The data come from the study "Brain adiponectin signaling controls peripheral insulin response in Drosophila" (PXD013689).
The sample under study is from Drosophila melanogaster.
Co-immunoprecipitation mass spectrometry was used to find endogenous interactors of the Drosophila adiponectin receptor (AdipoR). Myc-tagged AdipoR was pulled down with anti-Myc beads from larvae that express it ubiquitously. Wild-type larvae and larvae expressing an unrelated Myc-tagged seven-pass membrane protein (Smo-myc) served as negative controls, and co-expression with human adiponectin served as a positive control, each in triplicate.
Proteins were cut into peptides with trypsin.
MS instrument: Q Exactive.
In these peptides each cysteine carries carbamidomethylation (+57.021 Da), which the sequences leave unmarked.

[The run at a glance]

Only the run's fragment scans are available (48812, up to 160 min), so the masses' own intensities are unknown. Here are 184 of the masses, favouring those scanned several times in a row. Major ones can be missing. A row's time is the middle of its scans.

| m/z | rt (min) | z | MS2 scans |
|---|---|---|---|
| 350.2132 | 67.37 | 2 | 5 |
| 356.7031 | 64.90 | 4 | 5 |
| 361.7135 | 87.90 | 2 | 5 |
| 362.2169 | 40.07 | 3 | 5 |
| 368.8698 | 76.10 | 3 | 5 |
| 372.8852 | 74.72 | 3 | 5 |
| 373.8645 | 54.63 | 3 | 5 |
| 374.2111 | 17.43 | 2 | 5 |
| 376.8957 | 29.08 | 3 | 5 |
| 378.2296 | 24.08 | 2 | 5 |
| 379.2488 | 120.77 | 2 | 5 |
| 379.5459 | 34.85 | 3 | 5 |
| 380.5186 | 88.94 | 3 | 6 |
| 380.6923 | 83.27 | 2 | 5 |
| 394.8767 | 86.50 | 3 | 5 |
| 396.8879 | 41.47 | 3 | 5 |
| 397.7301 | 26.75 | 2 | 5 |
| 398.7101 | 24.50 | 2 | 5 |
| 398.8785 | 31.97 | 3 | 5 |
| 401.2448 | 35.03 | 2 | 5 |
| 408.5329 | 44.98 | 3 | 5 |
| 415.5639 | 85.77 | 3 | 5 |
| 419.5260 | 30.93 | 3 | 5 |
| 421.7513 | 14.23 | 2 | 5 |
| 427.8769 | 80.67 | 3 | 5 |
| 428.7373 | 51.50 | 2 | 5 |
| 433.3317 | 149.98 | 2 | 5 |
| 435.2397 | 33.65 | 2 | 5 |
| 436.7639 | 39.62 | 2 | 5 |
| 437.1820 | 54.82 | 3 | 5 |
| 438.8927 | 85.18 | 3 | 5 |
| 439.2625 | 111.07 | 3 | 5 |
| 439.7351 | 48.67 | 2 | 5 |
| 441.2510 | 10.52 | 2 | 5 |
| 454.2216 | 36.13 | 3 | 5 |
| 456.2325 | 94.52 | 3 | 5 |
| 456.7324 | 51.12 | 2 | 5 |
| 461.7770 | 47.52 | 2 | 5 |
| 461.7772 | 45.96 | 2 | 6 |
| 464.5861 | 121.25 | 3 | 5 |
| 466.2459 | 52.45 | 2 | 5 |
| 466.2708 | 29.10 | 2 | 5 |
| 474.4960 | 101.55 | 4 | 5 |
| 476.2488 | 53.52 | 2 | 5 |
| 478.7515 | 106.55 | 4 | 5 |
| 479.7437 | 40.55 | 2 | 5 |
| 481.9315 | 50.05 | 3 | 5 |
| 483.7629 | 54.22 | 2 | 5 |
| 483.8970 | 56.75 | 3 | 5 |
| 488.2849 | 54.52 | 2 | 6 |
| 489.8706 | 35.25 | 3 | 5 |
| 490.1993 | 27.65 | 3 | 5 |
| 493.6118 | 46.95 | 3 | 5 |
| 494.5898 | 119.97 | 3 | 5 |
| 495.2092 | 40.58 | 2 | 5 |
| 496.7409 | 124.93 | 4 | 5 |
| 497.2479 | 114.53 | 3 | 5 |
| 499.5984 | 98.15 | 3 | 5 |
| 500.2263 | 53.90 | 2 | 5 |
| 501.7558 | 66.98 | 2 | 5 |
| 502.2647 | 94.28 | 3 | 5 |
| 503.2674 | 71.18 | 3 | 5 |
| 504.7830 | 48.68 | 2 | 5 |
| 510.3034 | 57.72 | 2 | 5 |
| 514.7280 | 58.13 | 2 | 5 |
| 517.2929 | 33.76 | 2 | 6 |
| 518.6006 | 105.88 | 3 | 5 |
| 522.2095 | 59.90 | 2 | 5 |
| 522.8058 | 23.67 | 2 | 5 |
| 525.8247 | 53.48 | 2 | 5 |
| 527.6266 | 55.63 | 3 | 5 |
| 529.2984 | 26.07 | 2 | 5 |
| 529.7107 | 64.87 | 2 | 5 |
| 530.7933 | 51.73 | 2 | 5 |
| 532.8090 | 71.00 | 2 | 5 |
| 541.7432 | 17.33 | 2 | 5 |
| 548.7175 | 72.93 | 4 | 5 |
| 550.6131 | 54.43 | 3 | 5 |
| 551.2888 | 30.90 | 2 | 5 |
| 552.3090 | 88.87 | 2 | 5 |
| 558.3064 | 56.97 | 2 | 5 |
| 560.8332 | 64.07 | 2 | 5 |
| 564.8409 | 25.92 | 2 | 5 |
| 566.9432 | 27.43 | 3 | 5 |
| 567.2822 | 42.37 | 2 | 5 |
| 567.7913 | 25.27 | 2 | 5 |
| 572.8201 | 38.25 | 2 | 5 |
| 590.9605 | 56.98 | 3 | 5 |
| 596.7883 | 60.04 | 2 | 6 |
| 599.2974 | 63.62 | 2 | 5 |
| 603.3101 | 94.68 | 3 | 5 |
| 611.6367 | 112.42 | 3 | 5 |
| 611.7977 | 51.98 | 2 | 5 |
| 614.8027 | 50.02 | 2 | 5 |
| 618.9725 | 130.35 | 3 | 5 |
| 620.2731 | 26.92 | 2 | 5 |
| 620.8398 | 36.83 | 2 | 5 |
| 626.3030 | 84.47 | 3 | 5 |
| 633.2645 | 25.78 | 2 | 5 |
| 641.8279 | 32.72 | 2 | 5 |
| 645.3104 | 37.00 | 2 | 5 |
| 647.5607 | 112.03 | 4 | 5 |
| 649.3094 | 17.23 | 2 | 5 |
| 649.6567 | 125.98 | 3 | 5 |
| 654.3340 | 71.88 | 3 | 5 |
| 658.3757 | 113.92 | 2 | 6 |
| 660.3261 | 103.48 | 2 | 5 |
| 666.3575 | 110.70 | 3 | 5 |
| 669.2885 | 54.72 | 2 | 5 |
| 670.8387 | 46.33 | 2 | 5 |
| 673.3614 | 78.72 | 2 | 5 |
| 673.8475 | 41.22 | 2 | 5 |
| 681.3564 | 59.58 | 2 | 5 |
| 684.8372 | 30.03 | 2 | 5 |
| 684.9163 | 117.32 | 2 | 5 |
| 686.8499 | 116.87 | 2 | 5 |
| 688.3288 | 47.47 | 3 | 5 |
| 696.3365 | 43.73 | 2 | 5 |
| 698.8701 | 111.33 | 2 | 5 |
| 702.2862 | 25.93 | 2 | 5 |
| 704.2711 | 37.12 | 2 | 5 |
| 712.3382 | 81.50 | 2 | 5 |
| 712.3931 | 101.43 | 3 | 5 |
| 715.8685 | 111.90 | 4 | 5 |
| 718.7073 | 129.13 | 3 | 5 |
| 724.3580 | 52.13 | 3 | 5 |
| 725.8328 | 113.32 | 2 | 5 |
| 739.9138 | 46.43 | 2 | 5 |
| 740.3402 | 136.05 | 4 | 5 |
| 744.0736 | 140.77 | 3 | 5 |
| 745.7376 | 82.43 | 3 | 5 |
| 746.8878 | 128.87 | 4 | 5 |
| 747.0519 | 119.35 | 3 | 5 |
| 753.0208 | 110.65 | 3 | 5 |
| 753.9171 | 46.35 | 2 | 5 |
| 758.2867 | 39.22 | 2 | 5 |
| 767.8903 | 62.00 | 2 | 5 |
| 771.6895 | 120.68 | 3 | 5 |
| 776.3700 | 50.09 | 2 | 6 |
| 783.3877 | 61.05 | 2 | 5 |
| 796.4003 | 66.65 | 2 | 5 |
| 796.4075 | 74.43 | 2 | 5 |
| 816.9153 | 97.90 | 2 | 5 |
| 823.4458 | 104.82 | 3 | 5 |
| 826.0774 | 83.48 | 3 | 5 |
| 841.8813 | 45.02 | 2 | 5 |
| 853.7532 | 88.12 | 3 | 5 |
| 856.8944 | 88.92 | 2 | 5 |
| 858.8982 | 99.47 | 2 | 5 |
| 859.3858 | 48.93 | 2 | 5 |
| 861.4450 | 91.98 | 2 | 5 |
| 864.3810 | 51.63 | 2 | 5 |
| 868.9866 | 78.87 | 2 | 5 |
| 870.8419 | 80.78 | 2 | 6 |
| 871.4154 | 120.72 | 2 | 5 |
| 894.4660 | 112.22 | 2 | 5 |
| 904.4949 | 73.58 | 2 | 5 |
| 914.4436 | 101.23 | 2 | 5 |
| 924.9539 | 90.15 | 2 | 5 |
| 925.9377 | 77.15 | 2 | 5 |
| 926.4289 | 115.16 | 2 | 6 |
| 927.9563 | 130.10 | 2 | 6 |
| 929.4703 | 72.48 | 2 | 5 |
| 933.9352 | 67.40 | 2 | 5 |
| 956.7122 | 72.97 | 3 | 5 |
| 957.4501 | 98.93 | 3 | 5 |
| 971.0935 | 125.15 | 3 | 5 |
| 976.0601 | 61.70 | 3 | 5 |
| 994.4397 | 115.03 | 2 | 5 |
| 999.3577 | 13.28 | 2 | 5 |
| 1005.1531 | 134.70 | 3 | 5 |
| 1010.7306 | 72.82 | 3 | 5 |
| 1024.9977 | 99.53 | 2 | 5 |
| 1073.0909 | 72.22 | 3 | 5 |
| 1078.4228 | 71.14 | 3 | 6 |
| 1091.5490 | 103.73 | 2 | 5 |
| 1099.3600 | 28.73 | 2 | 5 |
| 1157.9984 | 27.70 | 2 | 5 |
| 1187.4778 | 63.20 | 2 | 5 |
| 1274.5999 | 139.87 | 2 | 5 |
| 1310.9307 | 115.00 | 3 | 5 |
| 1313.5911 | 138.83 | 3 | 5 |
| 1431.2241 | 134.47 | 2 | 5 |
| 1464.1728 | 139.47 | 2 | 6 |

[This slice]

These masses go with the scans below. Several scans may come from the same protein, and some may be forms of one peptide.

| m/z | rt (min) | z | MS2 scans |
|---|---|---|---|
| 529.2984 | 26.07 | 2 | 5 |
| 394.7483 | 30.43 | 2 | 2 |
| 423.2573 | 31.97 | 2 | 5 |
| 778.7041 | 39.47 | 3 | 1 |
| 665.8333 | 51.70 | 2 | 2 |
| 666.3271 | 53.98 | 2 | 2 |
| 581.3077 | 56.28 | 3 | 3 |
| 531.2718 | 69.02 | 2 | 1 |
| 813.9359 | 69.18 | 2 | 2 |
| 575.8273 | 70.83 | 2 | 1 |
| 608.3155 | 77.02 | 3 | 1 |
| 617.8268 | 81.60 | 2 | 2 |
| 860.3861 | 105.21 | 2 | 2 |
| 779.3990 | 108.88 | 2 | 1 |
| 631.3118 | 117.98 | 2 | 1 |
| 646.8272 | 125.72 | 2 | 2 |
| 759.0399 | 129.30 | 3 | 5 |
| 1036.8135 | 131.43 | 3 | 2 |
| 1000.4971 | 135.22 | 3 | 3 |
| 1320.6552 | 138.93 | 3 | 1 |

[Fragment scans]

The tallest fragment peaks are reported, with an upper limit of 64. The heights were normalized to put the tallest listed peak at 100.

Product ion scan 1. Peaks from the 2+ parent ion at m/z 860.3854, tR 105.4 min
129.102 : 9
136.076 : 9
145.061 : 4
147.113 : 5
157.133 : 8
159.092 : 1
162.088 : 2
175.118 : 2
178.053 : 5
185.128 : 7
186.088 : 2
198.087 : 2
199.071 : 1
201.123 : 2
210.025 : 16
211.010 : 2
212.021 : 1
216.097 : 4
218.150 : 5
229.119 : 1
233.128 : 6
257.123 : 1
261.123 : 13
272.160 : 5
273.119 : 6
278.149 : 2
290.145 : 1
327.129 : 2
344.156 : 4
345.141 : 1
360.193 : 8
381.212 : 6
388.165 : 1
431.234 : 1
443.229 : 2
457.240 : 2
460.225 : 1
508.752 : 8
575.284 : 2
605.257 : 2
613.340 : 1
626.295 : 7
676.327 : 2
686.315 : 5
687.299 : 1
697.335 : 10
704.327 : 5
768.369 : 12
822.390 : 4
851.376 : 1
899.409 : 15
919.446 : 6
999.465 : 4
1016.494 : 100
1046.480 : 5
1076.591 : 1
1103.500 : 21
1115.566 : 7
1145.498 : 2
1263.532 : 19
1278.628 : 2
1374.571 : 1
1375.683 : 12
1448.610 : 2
Interpretation: ALSGQCGFMAANMYAK
Confidence: 99%
Assigned peaks: 147.11 (y1), 218.15 (y2), 381.21 (y3), 626.30 (y5), 697.34 (y6), 768.37 (y7), 899.41 (y8), 1046.48 (y9), 1103.50 (y10), 1263.53 (y11), 1448.61 (y13), 185.13 (b2), 272.16 (b3), 457.24 (b5), 129.10 (y1-H2O), 201.12 (y2-NH3), 1374.57 (y12-NH3), 157.13 (a2), 851.38 (prec-H2O++), 257.12 (int(AAN)), 273.12 (int(SGQ)), 388.17 (int(MAAN)), 136.08 (imm Y)
Another precursor seems to contribute: AGSEPYVPPPSYWNR, 2+, precursor 860.41. Ions: 175.12 (y1), 216.10 (b3), 345.14 (b4), 605.26 (b6), 704.33 (b7), 822.39 (y6), 919.45 (y7), 1016.49 (y8), 1115.57 (y9), 1278.63 (y10), 1375.68 (y11)

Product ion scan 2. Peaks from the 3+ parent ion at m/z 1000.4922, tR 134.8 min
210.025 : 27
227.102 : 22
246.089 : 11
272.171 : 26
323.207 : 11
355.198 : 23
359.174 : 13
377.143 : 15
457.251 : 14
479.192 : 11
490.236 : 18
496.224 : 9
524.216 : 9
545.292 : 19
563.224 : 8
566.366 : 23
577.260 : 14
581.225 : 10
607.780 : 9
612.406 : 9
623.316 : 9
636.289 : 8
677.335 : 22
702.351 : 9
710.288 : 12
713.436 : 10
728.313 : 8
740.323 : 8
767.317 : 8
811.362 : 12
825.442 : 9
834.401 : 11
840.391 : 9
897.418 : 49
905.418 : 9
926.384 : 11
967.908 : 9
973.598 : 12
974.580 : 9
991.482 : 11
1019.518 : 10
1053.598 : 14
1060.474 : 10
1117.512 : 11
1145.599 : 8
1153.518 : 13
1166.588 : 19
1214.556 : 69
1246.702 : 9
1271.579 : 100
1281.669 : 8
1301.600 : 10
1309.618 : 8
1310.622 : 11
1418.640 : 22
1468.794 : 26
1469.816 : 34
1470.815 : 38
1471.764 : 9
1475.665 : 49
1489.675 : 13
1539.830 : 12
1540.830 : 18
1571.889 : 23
Interpretation: KVIISAPSADAPMFVCGVNLDAYSPDMK with an M+3 precursor
Confidence: 90%
Assigned peaks: 490.24 (y4), 577.26 (y5), 740.32 (y6), 811.36 (y7), 926.38 (y8), 1153.52 (y10), 1309.62 (y12), 612.41 (b6), 1053.60 (b11), 1281.67 (b13), 1310.62 (y12 isotope)

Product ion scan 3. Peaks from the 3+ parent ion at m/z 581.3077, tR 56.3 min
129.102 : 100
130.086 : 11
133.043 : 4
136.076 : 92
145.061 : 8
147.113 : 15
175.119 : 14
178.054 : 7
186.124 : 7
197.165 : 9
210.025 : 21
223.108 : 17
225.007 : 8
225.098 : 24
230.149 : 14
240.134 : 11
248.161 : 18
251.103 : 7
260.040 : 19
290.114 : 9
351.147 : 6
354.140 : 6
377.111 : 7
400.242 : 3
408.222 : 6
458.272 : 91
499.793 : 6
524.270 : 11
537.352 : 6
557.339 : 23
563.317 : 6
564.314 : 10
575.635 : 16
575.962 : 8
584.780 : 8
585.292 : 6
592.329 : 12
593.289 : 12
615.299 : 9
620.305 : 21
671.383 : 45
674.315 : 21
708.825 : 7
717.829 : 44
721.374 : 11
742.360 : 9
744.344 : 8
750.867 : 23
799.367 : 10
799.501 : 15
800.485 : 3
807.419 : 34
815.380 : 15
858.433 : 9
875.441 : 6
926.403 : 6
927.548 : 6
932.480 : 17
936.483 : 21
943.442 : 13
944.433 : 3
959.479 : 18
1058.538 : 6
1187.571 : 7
Interpretation: KLEEDEAQKNVPVSR
Confidence: 99%
Assigned peaks: 175.12 (y1), 458.27 (y4), 557.34 (y5), 671.38 (y6), 400.24 (y7++), 927.55 (y8), 499.79 (y9++), 564.31 (y10++), 750.87 (y13++), 807.42 (y14++), 615.30 (b5), 744.34 (b6), 815.38 (b7), 943.44 (b8), 593.29 (b10++), 742.36 (y13-NH3++), 926.40 (b8-NH3), 584.78 (b10-NH3++), 575.64 (prec-NH3+++)

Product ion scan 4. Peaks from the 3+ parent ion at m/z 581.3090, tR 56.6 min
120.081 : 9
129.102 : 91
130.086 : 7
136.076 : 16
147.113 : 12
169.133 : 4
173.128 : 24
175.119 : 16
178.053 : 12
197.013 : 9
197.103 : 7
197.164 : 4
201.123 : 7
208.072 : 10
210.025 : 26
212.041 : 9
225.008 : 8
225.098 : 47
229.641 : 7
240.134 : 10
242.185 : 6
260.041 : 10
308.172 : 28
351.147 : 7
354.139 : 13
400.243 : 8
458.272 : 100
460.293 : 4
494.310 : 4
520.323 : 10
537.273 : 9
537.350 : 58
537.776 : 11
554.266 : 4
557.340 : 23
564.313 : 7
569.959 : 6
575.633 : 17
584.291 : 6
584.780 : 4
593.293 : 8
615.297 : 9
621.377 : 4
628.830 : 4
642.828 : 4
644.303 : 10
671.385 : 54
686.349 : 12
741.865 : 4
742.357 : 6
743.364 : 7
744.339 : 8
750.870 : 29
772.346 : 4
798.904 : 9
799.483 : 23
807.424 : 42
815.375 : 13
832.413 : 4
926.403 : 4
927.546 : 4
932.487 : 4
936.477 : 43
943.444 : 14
Same precursor as scan 3 and at about the same time. Shared peaks include that scan's y4, y5, y6, y7++, y8, y10++, y13++ and y14++.
Interpretation: KLEEDEAQKNVPVSR
Confidence: 99%
Assigned peaks: 175.12 (y1), 458.27 (y4), 229.64 (y4++), 557.34 (y5), 671.39 (y6), 799.48 (y7), 400.24 (y7++), 927.55 (y8), 564.31 (y10++), 686.35 (y12++), 750.87 (y13++), 807.42 (y14++), 242.19 (b2), 615.30 (b5), 744.34 (b6), 815.38 (b7), 943.44 (b8), 593.29 (b10++), 642.83 (b11++), 741.87 (y13-H2O++), 742.36 (y13-NH3++), 798.90 (y14-NH3++), 926.40 (b8-NH3), 584.29 (b10-H2O++), 584.78 (b10-NH3++), 575.63 (prec-NH3+++)

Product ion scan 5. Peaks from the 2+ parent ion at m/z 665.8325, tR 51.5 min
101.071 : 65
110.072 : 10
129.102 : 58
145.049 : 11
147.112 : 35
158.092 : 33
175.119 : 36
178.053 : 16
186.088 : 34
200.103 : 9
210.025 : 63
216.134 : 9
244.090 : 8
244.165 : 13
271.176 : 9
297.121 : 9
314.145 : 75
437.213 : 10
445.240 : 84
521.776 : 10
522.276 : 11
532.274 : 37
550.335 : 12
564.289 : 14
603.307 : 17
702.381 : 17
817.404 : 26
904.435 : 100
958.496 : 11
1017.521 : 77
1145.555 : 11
Interpretation: NAQLSDVASPNSK
Confidence: 99%
Assigned peaks: 147.11 (y1), 445.24 (y4), 532.27 (y5), 603.31 (y6), 702.38 (y7), 817.40 (y8), 904.44 (y9), 1017.52 (y10), 186.09 (b2), 314.15 (b3), 129.10 (y1-H2O), 216.13 (y2-H2O), 564.29 (y11-H2O++), 297.12 (b3-NH3), 158.09 (a2), 200.10 (int(AQ)), 101.07 (imm Q)

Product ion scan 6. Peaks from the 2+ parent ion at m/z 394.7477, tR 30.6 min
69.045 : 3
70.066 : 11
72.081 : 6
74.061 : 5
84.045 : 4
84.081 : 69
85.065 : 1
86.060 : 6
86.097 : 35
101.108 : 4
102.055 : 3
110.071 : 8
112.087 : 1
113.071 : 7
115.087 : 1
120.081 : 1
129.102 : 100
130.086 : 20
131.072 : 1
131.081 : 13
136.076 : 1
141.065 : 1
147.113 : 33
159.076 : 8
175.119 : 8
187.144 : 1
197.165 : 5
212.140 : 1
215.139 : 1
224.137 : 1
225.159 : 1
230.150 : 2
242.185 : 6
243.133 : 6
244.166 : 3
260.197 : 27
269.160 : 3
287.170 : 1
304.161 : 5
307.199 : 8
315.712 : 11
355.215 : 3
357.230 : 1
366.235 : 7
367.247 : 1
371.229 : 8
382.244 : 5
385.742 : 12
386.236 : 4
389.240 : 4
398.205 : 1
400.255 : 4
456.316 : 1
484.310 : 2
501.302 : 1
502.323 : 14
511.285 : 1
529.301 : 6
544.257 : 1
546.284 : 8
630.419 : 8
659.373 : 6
Interpretation: GTKLEIK
Confidence: 95%
Assigned peaks: 147.11 (y1), 260.20 (y2), 389.24 (y3), 502.32 (y4), 630.42 (y5), 315.71 (y5++), 366.24 (y6++), 159.08 (b2), 287.17 (b3), 400.26 (b4), 529.30 (b5), 129.10 (y1-H2O), 130.09 (y1-NH3), 242.19 (y2-H2O), 371.23 (y3-H2O), 484.31 (y4-H2O), 307.20 (y5-NH3++), 357.23 (y6-H2O++), 141.07 (b2-H2O), 269.16 (b3-H2O), 382.24 (b4-H2O), 511.29 (b5-H2O), 131.08 (a2), 501.30 (a5), 385.74 (prec-H2O++), 386.24 (prec-NH3++), 212.14 (int(TK-H2O)), 215.14 (int(LE-CO)), 230.15 (int(TK)), 243.13 (int(LE)), 74.06 (imm T), 84.05 (imm E-H2O), 84.08 (imm K-NH3), 86.10 (imm L/I), 101.11 (imm K), 102.06 (imm E)

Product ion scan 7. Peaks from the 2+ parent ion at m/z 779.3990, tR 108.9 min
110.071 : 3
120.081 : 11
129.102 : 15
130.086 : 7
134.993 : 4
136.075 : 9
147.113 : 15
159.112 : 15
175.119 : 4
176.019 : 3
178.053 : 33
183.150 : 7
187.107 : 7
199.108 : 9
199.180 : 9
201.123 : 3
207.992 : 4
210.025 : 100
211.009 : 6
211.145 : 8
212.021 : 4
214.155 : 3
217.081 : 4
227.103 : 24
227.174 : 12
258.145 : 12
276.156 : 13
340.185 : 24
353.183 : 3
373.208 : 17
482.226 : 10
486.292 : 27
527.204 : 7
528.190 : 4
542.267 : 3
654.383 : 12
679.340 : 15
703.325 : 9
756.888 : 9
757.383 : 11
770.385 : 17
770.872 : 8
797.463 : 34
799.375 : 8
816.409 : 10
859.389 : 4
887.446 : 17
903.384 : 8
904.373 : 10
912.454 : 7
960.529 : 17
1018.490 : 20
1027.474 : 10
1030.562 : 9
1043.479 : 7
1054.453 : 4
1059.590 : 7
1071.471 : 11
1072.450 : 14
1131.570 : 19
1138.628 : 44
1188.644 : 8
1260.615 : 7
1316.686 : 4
Interpretation: LSPELMALNTDPEK
Confidence: 99%
Assigned peaks: 147.11 (y1), 276.16 (y2), 373.21 (y3), 703.33 (y6), 816.41 (y7), 887.45 (y8), 1018.49 (y9), 1131.57 (y10), 1260.62 (y11), 679.34 (y12++), 201.12 (b2), 129.10 (y1-H2O), 130.09 (y1-NH3), 258.15 (y2-H2O), 799.38 (y7-NH3), 770.39 (prec-H2O++), 340.19 (int(PEL)), 542.27 (int(PELMA))

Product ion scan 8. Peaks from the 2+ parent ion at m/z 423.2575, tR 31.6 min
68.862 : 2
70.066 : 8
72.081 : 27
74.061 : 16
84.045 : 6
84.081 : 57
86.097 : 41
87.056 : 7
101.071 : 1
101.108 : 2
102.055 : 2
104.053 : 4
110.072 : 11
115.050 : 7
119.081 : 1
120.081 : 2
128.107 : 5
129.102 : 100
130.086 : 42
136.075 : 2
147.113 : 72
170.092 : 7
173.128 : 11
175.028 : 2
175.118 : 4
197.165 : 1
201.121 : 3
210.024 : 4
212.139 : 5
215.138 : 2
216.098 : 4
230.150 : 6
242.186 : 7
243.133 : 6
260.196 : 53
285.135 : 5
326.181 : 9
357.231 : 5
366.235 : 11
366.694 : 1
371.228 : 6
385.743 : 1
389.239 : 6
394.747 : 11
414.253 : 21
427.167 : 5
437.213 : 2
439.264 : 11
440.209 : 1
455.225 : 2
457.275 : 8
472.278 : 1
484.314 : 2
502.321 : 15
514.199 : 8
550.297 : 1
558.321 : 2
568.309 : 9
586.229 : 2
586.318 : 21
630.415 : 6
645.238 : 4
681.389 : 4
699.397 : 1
Against scan 6, this peptide measures about 57.02 Da heavier. Shared peaks include scan 6's y1, y2, y3, y4, y5 and y6++. Shifted by that mass: scan 6's b2 to 216.10 (b3 here), b4 to 457.28 (b5 here), b5 to 586.32 (b6 here).
Interpretation: GGTKLEIK
Confidence: 99%
Assigned peaks: 147.11 (y1), 260.20 (y2), 389.24 (y3), 502.32 (y4), 630.42 (y5), 366.24 (y6++), 394.75 (y7++), 115.05 (b2), 216.10 (b3), 457.28 (b5), 586.32 (b6), 699.40 (b7), 129.10 (y1-H2O), 130.09 (y1-NH3), 242.19 (y2-H2O), 371.23 (y3-H2O), 484.31 (y4-H2O), 357.23 (y6-H2O++), 385.74 (y7-H2O++), 326.18 (b4-H2O), 439.26 (b5-H2O), 568.31 (b6-H2O), 681.39 (b7-H2O), 87.06 (a2), 558.32 (a6), 414.25 (prec-H2O++), 212.14 (int(TK-H2O)), 215.14 (int(LE-CO)), 230.15 (int(TK)), 243.13 (int(LE)), 472.28 (int(TKLE)), 74.06 (imm T), 84.05 (imm E-H2O), 84.08 (imm K-NH3), 86.10 (imm L/I), 101.11 (imm K), 102.06 (imm E)

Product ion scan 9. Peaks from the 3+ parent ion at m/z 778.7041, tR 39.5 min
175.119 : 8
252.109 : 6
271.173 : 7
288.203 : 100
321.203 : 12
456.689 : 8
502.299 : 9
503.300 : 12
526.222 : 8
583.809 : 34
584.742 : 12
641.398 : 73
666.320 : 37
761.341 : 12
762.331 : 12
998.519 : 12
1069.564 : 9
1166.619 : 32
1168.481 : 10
Interpretation: PEAEQQNDANAPAGAGGDPPKTAK
Confidence: 60%
Assigned peaks: 641.40 (y6), 321.20 (y6++), 998.52 (y11), 1069.56 (y12), 1166.62 (y13), 583.81 (y13++), 1168.48 (b11)

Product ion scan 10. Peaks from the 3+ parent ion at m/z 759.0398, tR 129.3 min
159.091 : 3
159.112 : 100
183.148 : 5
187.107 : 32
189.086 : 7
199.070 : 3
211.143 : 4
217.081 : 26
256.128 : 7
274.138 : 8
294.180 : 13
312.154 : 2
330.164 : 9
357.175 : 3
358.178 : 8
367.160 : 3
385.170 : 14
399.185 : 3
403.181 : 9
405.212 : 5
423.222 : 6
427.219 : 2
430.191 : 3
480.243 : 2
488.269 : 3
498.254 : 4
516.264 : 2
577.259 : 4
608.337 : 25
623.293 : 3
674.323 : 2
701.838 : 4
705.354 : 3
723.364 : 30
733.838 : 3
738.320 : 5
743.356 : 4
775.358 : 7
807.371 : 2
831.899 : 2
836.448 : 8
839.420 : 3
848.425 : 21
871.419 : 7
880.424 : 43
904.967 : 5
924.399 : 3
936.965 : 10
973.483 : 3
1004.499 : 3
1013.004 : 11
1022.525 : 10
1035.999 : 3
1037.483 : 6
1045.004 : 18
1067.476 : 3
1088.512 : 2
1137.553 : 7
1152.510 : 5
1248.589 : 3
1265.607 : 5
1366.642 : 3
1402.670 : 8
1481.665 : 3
Interpretation: unknown

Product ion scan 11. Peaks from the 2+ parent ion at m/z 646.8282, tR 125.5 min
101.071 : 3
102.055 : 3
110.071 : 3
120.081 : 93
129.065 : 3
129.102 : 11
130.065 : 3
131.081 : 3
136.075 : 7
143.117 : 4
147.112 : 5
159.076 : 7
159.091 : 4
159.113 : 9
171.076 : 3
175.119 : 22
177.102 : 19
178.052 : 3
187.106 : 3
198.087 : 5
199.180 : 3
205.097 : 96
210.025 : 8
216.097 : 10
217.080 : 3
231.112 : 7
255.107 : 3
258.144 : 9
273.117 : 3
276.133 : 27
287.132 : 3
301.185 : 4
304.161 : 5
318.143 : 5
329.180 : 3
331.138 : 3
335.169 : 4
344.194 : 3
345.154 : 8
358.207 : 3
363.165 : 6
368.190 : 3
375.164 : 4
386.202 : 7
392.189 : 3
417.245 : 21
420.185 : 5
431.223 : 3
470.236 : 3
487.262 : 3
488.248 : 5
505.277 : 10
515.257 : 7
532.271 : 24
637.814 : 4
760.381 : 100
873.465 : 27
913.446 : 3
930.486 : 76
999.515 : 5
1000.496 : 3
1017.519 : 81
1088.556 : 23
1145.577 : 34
Interpretation: FGASGLLDDIER
Confidence: 99%
Assigned peaks: 175.12 (y1), 304.16 (y2), 417.25 (y3), 532.27 (y4), 760.38 (y6), 873.47 (y7), 930.49 (y8), 1017.52 (y9), 1088.56 (y10), 1145.58 (y11), 205.10 (b2), 276.13 (b3), 363.17 (b4), 420.19 (b5), 287.13 (y2-NH3), 999.52 (y9-H2O), 1000.50 (y9-NH3), 345.15 (b4-H2O), 515.26 (b6-H2O), 177.10 (a2), 335.17 (a4), 392.19 (a5), 101.07 (int(GA-CO)), 129.07 (int(GA)), 131.08 (int(AS-CO)), 159.08 (int(AS)), 198.09 (int(GAS-H2O)), 216.10 (int(GAS)), 258.14 (int(SGL)), 273.12 (int(GASG)), 329.18 (int(ASGL)), 102.06 (imm E), 120.08 (imm F)

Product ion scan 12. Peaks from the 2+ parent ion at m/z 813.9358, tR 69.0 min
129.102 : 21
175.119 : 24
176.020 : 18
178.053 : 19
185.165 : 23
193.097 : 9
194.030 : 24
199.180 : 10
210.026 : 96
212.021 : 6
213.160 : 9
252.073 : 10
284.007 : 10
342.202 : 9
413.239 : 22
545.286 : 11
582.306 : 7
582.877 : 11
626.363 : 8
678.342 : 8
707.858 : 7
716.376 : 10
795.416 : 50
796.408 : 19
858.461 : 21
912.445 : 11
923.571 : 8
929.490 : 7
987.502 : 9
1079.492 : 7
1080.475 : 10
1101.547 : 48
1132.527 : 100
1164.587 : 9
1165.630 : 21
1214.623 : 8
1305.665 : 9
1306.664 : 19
Interpretation: VIEAINEANKPMAAR
Confidence: 99%
Assigned peaks: 175.12 (y1), 545.29 (y5), 858.46 (y8), 987.50 (y9), 1101.55 (y10), 1214.62 (y11), 707.86 (y13++), 213.16 (b2), 342.20 (b3), 413.24 (b4), 185.17 (a2)

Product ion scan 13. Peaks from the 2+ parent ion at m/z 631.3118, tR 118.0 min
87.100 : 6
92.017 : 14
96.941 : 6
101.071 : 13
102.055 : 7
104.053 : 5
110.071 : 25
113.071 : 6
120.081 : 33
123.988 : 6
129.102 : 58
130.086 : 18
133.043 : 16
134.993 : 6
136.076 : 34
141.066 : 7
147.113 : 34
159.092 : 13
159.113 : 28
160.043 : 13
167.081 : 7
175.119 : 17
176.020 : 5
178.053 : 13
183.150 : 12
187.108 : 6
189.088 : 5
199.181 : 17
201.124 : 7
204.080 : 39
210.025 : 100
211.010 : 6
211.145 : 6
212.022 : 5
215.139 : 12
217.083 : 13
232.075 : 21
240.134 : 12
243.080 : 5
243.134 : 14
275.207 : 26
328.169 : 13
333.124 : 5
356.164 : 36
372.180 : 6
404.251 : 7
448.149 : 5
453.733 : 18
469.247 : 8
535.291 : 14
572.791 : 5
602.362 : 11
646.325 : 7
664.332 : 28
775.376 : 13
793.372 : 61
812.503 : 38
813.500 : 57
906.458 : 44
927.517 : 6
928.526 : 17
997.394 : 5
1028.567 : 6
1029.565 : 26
Interpretation: [Gln->pyro-Glu]-QMILEEMEKK
Confidence: 99%
Assigned peaks: 147.11 (y1), 275.21 (y2), 404.25 (y3), 535.29 (y4), 664.33 (y5), 793.37 (y6), 906.46 (y7), 453.73 (y7++), 243.08 (b2), 356.16 (b3), 469.25 (b4), 129.10 (y1-H2O), 130.09 (y1-NH3), 646.33 (y5-H2O), 328.17 (a3), 101.07 (imm Q), 102.06 (imm E), 104.05 (imm M)

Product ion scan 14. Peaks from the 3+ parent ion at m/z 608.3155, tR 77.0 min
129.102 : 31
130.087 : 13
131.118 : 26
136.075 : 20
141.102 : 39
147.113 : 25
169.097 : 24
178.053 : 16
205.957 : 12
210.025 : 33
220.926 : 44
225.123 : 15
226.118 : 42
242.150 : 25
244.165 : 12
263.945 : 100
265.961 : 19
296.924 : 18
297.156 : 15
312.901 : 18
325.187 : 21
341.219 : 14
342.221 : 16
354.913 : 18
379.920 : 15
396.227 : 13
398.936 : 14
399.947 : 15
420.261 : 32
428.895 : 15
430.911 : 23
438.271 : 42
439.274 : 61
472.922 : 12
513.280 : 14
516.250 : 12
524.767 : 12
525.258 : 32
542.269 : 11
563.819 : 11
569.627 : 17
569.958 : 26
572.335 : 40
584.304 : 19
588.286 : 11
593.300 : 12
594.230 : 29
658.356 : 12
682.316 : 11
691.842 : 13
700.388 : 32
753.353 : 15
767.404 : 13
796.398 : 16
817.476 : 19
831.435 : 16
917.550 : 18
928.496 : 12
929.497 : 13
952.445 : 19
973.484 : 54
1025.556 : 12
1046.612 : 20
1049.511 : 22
Interpretation: unidentified

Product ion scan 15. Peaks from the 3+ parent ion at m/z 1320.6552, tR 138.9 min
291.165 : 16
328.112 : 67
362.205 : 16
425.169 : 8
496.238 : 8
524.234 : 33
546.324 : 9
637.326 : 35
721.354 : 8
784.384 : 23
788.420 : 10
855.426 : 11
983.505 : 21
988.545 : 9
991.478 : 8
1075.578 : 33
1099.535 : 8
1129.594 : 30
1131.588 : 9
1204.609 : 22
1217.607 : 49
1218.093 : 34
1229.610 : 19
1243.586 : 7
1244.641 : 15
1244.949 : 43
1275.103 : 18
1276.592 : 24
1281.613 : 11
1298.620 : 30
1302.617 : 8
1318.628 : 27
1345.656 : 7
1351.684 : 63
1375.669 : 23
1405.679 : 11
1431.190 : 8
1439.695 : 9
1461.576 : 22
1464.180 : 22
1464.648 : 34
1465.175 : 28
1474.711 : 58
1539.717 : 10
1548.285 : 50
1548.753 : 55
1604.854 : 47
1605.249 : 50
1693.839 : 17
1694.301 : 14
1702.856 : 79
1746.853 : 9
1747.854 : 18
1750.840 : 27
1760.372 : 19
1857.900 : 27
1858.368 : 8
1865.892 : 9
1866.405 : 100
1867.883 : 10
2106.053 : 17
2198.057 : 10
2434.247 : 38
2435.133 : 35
Interpretation: VQPDDPVLFAQLSN[Deamidated]GRDNQLGENVFESSLNQALAGSK with an M+1 precursor
Confidence: 75%
Runners-up: VQPDDPVLFAQLSNGRDN[Deamidated]QLGENVFESSLNQALAGSK with an M+1 precursor, probability 10%
Assigned peaks for the first candidate: 291.17 (y3), 362.21 (y4), 546.32 (y6), 788.42 (y8), 988.55 (y10), 1075.58 (y11), 1204.61 (y12), 1351.68 (y13), 1693.84 (y16), 1750.84 (y17), 2106.05 (y20), 1217.61 (y23++), 1275.10 (y24++), 1318.63 (y25++), 1474.71 (y28++), 1548.29 (y29++), 1702.86 (y32++), 1760.37 (y33++), 1866.41 (y35++), 1539.72 (y29-NH3++), 1857.90 (y35-NH3++), 328.11 (int(PDD)), 425.17 (int(PDDP)), 524.23 (int(PDDPV))

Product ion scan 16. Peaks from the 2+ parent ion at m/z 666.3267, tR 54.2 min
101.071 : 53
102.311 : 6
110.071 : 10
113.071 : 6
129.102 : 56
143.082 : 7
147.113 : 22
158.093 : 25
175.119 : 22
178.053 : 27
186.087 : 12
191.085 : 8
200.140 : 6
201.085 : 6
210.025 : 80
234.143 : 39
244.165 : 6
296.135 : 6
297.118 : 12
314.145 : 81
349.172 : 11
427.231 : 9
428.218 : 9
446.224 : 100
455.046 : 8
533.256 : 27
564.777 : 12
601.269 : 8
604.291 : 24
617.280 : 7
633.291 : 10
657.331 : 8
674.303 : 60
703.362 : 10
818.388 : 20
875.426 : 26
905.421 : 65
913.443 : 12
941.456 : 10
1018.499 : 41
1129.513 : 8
Relative to scan 5, this peptide measures about 0.99 Da heavier. The peaks in common include scan 5's b2, b3 and y1. Shifted by that mass: scan 5's y4 to 446.22, y5 to 533.26, y6 to 604.29, y7 to 703.36, y8 to 818.39.
Interpretation: NAQLSDVASPN[Deamidated]SK
Confidence: 99%
Assigned peaks: 147.11 (y1), 234.14 (y2), 349.17 (y3), 446.22 (y4), 533.26 (y5), 604.29 (y6), 703.36 (y7), 818.39 (y8), 905.42 (y9), 1018.50 (y10), 186.09 (b2), 314.15 (b3), 427.23 (b4), 129.10 (y1-H2O), 428.22 (y4-H2O), 564.78 (y11-H2O++), 296.14 (b3-H2O), 297.12 (b3-NH3), 158.09 (a2), 101.07 (imm Q)

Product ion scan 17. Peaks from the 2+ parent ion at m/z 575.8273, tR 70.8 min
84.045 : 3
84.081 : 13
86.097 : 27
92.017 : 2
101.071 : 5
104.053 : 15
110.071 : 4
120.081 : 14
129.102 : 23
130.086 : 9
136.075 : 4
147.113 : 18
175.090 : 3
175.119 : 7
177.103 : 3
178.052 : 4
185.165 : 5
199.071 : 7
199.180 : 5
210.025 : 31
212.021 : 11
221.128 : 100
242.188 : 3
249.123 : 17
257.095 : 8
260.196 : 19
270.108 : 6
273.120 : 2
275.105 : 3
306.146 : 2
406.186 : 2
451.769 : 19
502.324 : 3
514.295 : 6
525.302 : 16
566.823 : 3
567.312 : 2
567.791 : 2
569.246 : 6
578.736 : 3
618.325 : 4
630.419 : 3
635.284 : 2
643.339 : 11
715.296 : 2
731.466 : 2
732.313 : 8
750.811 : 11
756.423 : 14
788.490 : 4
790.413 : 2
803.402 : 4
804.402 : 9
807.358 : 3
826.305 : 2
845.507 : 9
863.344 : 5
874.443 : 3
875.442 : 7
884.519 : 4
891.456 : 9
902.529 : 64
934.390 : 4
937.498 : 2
Relative to scan 8, this peptide measures about 305.14 Da heavier. Recurring here: that scan's y1, y2, y4 and y5. Moved by the same mass: scan 8's b6 to 891.46 (b9 here).
Interpretation: TFGGGTKLEIK
Confidence: 99%
Assigned peaks: 147.11 (y1), 260.20 (y2), 502.32 (y4), 630.42 (y5), 731.47 (y6), 788.49 (y7), 845.51 (y8), 902.53 (y9), 451.77 (y9++), 525.30 (y10++), 249.12 (b2), 306.15 (b3), 891.46 (b9), 129.10 (y1-H2O), 130.09 (y1-NH3), 242.19 (y2-H2O), 884.52 (y9-H2O), 221.13 (a2), 566.82 (prec-H2O++), 567.31 (prec-NH3++), 273.12 (int(GGGT)), 84.05 (imm E-H2O), 84.08 (imm K-NH3), 86.10 (imm L/I), 120.08 (imm F)

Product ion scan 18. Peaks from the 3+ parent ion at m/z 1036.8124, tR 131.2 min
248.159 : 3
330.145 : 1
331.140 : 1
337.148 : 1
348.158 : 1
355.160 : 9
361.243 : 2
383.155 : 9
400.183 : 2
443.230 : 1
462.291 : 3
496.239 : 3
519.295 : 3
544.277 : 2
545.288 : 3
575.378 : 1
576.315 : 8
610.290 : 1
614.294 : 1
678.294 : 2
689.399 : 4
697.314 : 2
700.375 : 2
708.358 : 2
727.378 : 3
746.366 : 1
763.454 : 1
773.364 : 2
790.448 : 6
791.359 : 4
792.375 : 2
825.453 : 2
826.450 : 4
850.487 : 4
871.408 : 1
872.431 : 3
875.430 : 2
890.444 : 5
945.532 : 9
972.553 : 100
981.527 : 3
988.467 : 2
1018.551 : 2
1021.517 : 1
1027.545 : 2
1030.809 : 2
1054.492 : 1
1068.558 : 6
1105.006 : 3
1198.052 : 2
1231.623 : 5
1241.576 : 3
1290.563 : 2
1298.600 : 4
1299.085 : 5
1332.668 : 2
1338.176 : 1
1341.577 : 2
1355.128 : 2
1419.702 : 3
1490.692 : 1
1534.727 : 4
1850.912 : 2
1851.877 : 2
Interpretation: no peptide assigned

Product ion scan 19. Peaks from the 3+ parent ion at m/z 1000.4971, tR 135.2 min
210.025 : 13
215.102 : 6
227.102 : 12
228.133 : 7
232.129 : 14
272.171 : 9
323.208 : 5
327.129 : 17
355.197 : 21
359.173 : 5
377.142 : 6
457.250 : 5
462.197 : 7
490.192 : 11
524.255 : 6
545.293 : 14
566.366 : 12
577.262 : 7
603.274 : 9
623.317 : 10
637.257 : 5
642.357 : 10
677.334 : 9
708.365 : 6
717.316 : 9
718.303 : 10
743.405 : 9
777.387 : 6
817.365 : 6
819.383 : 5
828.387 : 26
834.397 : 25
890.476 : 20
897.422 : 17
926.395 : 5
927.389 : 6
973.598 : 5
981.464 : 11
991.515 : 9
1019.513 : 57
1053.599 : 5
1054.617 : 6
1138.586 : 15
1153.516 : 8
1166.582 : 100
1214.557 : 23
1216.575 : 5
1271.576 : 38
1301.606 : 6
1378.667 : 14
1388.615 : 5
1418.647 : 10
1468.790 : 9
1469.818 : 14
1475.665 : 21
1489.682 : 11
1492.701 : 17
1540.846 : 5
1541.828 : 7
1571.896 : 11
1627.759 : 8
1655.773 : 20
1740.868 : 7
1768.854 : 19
Interpretation: KVIISAPSADAPMFVCGVNLDAYSPDMK with an M+3 precursor
Confidence: 55%
Runners-up: HM[Oxidation]RPGISTAAPVEFPCTKIDCFRHR, probability 10%
Assigned peaks for the first candidate: 577.26 (y5), 926.40 (y8), 1153.52 (y10), 1053.60 (b11)

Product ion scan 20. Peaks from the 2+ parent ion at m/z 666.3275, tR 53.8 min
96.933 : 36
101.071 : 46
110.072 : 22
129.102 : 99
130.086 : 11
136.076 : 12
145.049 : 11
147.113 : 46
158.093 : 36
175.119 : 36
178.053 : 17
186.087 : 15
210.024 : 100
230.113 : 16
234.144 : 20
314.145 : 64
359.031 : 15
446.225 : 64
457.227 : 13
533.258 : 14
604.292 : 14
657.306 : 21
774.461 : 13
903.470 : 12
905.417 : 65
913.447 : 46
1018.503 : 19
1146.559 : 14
The same precursor as scan 16 and at about the same time. The peaks in common include that scan's b3, y1, y2, y4, y5, y6, y9 and y10.
Interpretation: NAQLSDVASPN[Deamidated]SK
Confidence: 98%
Assigned peaks: 147.11 (y1), 234.14 (y2), 446.23 (y4), 533.26 (y5), 604.29 (y6), 905.42 (y9), 1018.50 (y10), 1146.56 (y11), 186.09 (b2), 314.15 (b3), 129.10 (y1-H2O), 130.09 (y1-NH3), 158.09 (a2), 101.07 (imm Q)

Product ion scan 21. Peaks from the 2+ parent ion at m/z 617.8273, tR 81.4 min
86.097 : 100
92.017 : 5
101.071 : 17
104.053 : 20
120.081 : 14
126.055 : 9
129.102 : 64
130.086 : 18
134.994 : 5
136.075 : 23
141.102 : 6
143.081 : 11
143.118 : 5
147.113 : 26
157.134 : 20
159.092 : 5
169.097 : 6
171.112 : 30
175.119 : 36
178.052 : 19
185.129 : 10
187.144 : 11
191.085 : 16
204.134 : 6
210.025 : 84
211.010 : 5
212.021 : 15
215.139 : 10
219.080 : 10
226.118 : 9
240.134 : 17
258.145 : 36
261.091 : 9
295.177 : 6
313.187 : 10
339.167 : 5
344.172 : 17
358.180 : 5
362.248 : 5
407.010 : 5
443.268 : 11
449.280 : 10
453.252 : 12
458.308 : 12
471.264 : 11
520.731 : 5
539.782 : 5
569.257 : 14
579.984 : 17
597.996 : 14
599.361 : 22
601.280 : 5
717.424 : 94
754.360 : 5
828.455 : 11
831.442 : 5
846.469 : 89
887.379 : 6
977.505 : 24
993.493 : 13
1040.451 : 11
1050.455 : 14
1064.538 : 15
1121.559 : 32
Interpretation: LGSMETGTALVR
Confidence: 99%
Assigned peaks: 175.12 (y1), 458.31 (y4), 717.42 (y7), 846.47 (y8), 977.51 (y9), 1064.54 (y10), 1121.56 (y11), 171.11 (b2), 258.15 (b3), 828.46 (y8-H2O), 240.13 (b3-H2O), 143.12 (a2), 157.13 (int(AL-CO)), 185.13 (int(AL)), 191.09 (int(SM-CO)), 219.08 (int(SM)), 261.09 (int(ME)), 86.10 (imm L/I), 104.05 (imm M)

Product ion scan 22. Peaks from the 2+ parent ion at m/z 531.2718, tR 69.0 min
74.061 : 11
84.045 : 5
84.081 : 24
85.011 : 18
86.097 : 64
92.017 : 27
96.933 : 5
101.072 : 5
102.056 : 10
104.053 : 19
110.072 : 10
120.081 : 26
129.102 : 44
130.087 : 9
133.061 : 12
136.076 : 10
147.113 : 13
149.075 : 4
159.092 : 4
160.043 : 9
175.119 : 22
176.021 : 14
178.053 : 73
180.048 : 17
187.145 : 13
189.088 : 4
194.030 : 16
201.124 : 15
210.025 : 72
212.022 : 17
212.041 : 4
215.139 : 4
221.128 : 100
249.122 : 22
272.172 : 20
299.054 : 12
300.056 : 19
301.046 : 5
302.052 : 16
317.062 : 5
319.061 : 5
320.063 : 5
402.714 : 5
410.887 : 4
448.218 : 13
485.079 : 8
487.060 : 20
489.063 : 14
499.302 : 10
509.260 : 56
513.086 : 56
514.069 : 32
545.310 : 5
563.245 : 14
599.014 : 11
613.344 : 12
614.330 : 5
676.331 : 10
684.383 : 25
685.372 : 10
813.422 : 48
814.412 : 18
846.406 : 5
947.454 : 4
Interpretation: TFEANNLPR
Confidence: 99%
Assigned peaks: 175.12 (y1), 272.17 (y2), 499.30 (y4), 613.34 (y5), 684.38 (y6), 813.42 (y7), 249.12 (b2), 563.25 (b5), 74.06 (a1), 221.13 (a2), 84.05 (imm E-H2O), 86.10 (imm L/I), 102.06 (imm E), 120.08 (imm F)

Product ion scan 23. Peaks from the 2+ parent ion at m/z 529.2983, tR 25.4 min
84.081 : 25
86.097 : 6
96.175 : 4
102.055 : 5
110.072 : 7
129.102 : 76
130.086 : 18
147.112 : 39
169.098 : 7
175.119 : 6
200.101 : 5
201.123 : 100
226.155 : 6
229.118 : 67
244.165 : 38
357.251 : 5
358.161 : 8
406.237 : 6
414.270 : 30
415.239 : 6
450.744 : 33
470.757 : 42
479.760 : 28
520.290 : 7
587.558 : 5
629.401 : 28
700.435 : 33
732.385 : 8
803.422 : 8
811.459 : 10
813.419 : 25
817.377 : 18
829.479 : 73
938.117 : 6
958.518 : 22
Interpretation: VEEASKGPLK
Confidence: 99%
Assigned peaks: 147.11 (y1), 357.25 (y3), 414.27 (y4), 629.40 (y6), 700.44 (y7), 829.48 (y8), 415.24 (y8++), 958.52 (y9), 479.76 (y9++), 229.12 (b2), 358.16 (b3), 129.10 (y1-H2O), 130.09 (y1-NH3), 811.46 (y8-H2O), 406.24 (y8-H2O++), 470.76 (y9-H2O++), 201.12 (a2), 520.29 (prec-H2O++), 84.08 (imm K-NH3), 86.10 (imm L/I), 102.06 (imm E)

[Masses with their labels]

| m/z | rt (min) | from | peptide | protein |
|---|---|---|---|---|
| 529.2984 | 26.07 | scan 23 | VEEASKGPLK | Gapdh1 |
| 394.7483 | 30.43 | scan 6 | GTKLEIK | BerH2-scFv-hpRNase (B0AZK4) |
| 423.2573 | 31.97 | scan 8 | GGTKLEIK | BerH2-scFv-hpRNase (B0AZK4) |
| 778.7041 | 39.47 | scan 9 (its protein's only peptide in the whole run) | PEAEQQNDANAPAGAGGDPPKTAK (uncertain) | ValRS, if the peptide is right (rests on one peptide) |
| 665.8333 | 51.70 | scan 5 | NAQLSDVASPNSK | betaCOP |
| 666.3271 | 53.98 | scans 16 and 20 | NAQLSDVASPN[Deamidated]SK | betaCOP |
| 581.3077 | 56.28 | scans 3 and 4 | KLEEDEAQKNVPVSR | Dera |
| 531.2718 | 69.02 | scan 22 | TFEANNLPR | GH10002p (Q9VE08) |
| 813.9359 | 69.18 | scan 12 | VIEAINEANKPMAAR | GH10002p (Q9VE08) |
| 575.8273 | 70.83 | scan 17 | TFGGGTKLEIK | BerH2-scFv-hpRNase (B0AZK4) |
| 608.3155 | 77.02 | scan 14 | unlabelled | - |
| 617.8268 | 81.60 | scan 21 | LGSMETGTALVR | TppII |
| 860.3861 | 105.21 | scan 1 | ALSGQCGFMAANMYAK | betaCOP |
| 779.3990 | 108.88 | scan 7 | LSPELMALNTDPEK | TppII |
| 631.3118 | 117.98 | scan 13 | [Gln->pyro-Glu]-QMILEEMEKK | GH10002p (Q9VE08) |
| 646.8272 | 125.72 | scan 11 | FGASGLLDDIER | Dera |
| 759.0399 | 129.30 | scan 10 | unlabelled | - |
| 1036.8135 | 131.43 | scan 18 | unlabelled | - |
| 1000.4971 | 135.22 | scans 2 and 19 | KVIISAPSADAPMFVCGVNLDAYSPDMK with an M+3 precursor | Gapdh1 |
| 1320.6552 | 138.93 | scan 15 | VQPDDPVLFAQLSN[Deamidated]GRDNQLGENVFESSLNQALAGSK with an M+1 precursor (uncertain) | betaCOP |

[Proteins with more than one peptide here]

- Scans 1, 5, 15, 16 and 20: 3 peptides of Coatomer subunit beta (betaCOP, P45437). These scans cover residues 676-725 and 893-908 of its 964 residues.
- Scans 2 and 23: 2 peptides of Glyceraldehyde-3-phosphate dehydrogenase 1 (Gapdh1, P07486). These scans cover residues 115-142 and 259-268 of its 332 residues. Scan 19 may belong here too.
- Scans 3, 4 and 11: 2 peptides of deoxyribose-phosphate aldolase (Dera, Q7K209). These scans cover residues 299-310 and 318-332 of its 347 residues.
- Scans 6, 8 and 17: 3 peptides of BerH2-scFv-hpRNase (B0AZK4). These scans cover residues 259-269 of its 440 residues.
- Scans 7 and 21: 2 peptides of Tripeptidyl-peptidase 2 (TppII, Q9V6K1). These scans cover residues 188-201 and 395-406 of its 1441 residues.
- Scans 12, 13 and 22: 3 peptides of GH10002p (Dmel\CG6013, Q9VE08). These scans cover residues 94-103, 106-120 and 172-180 of its 213 residues.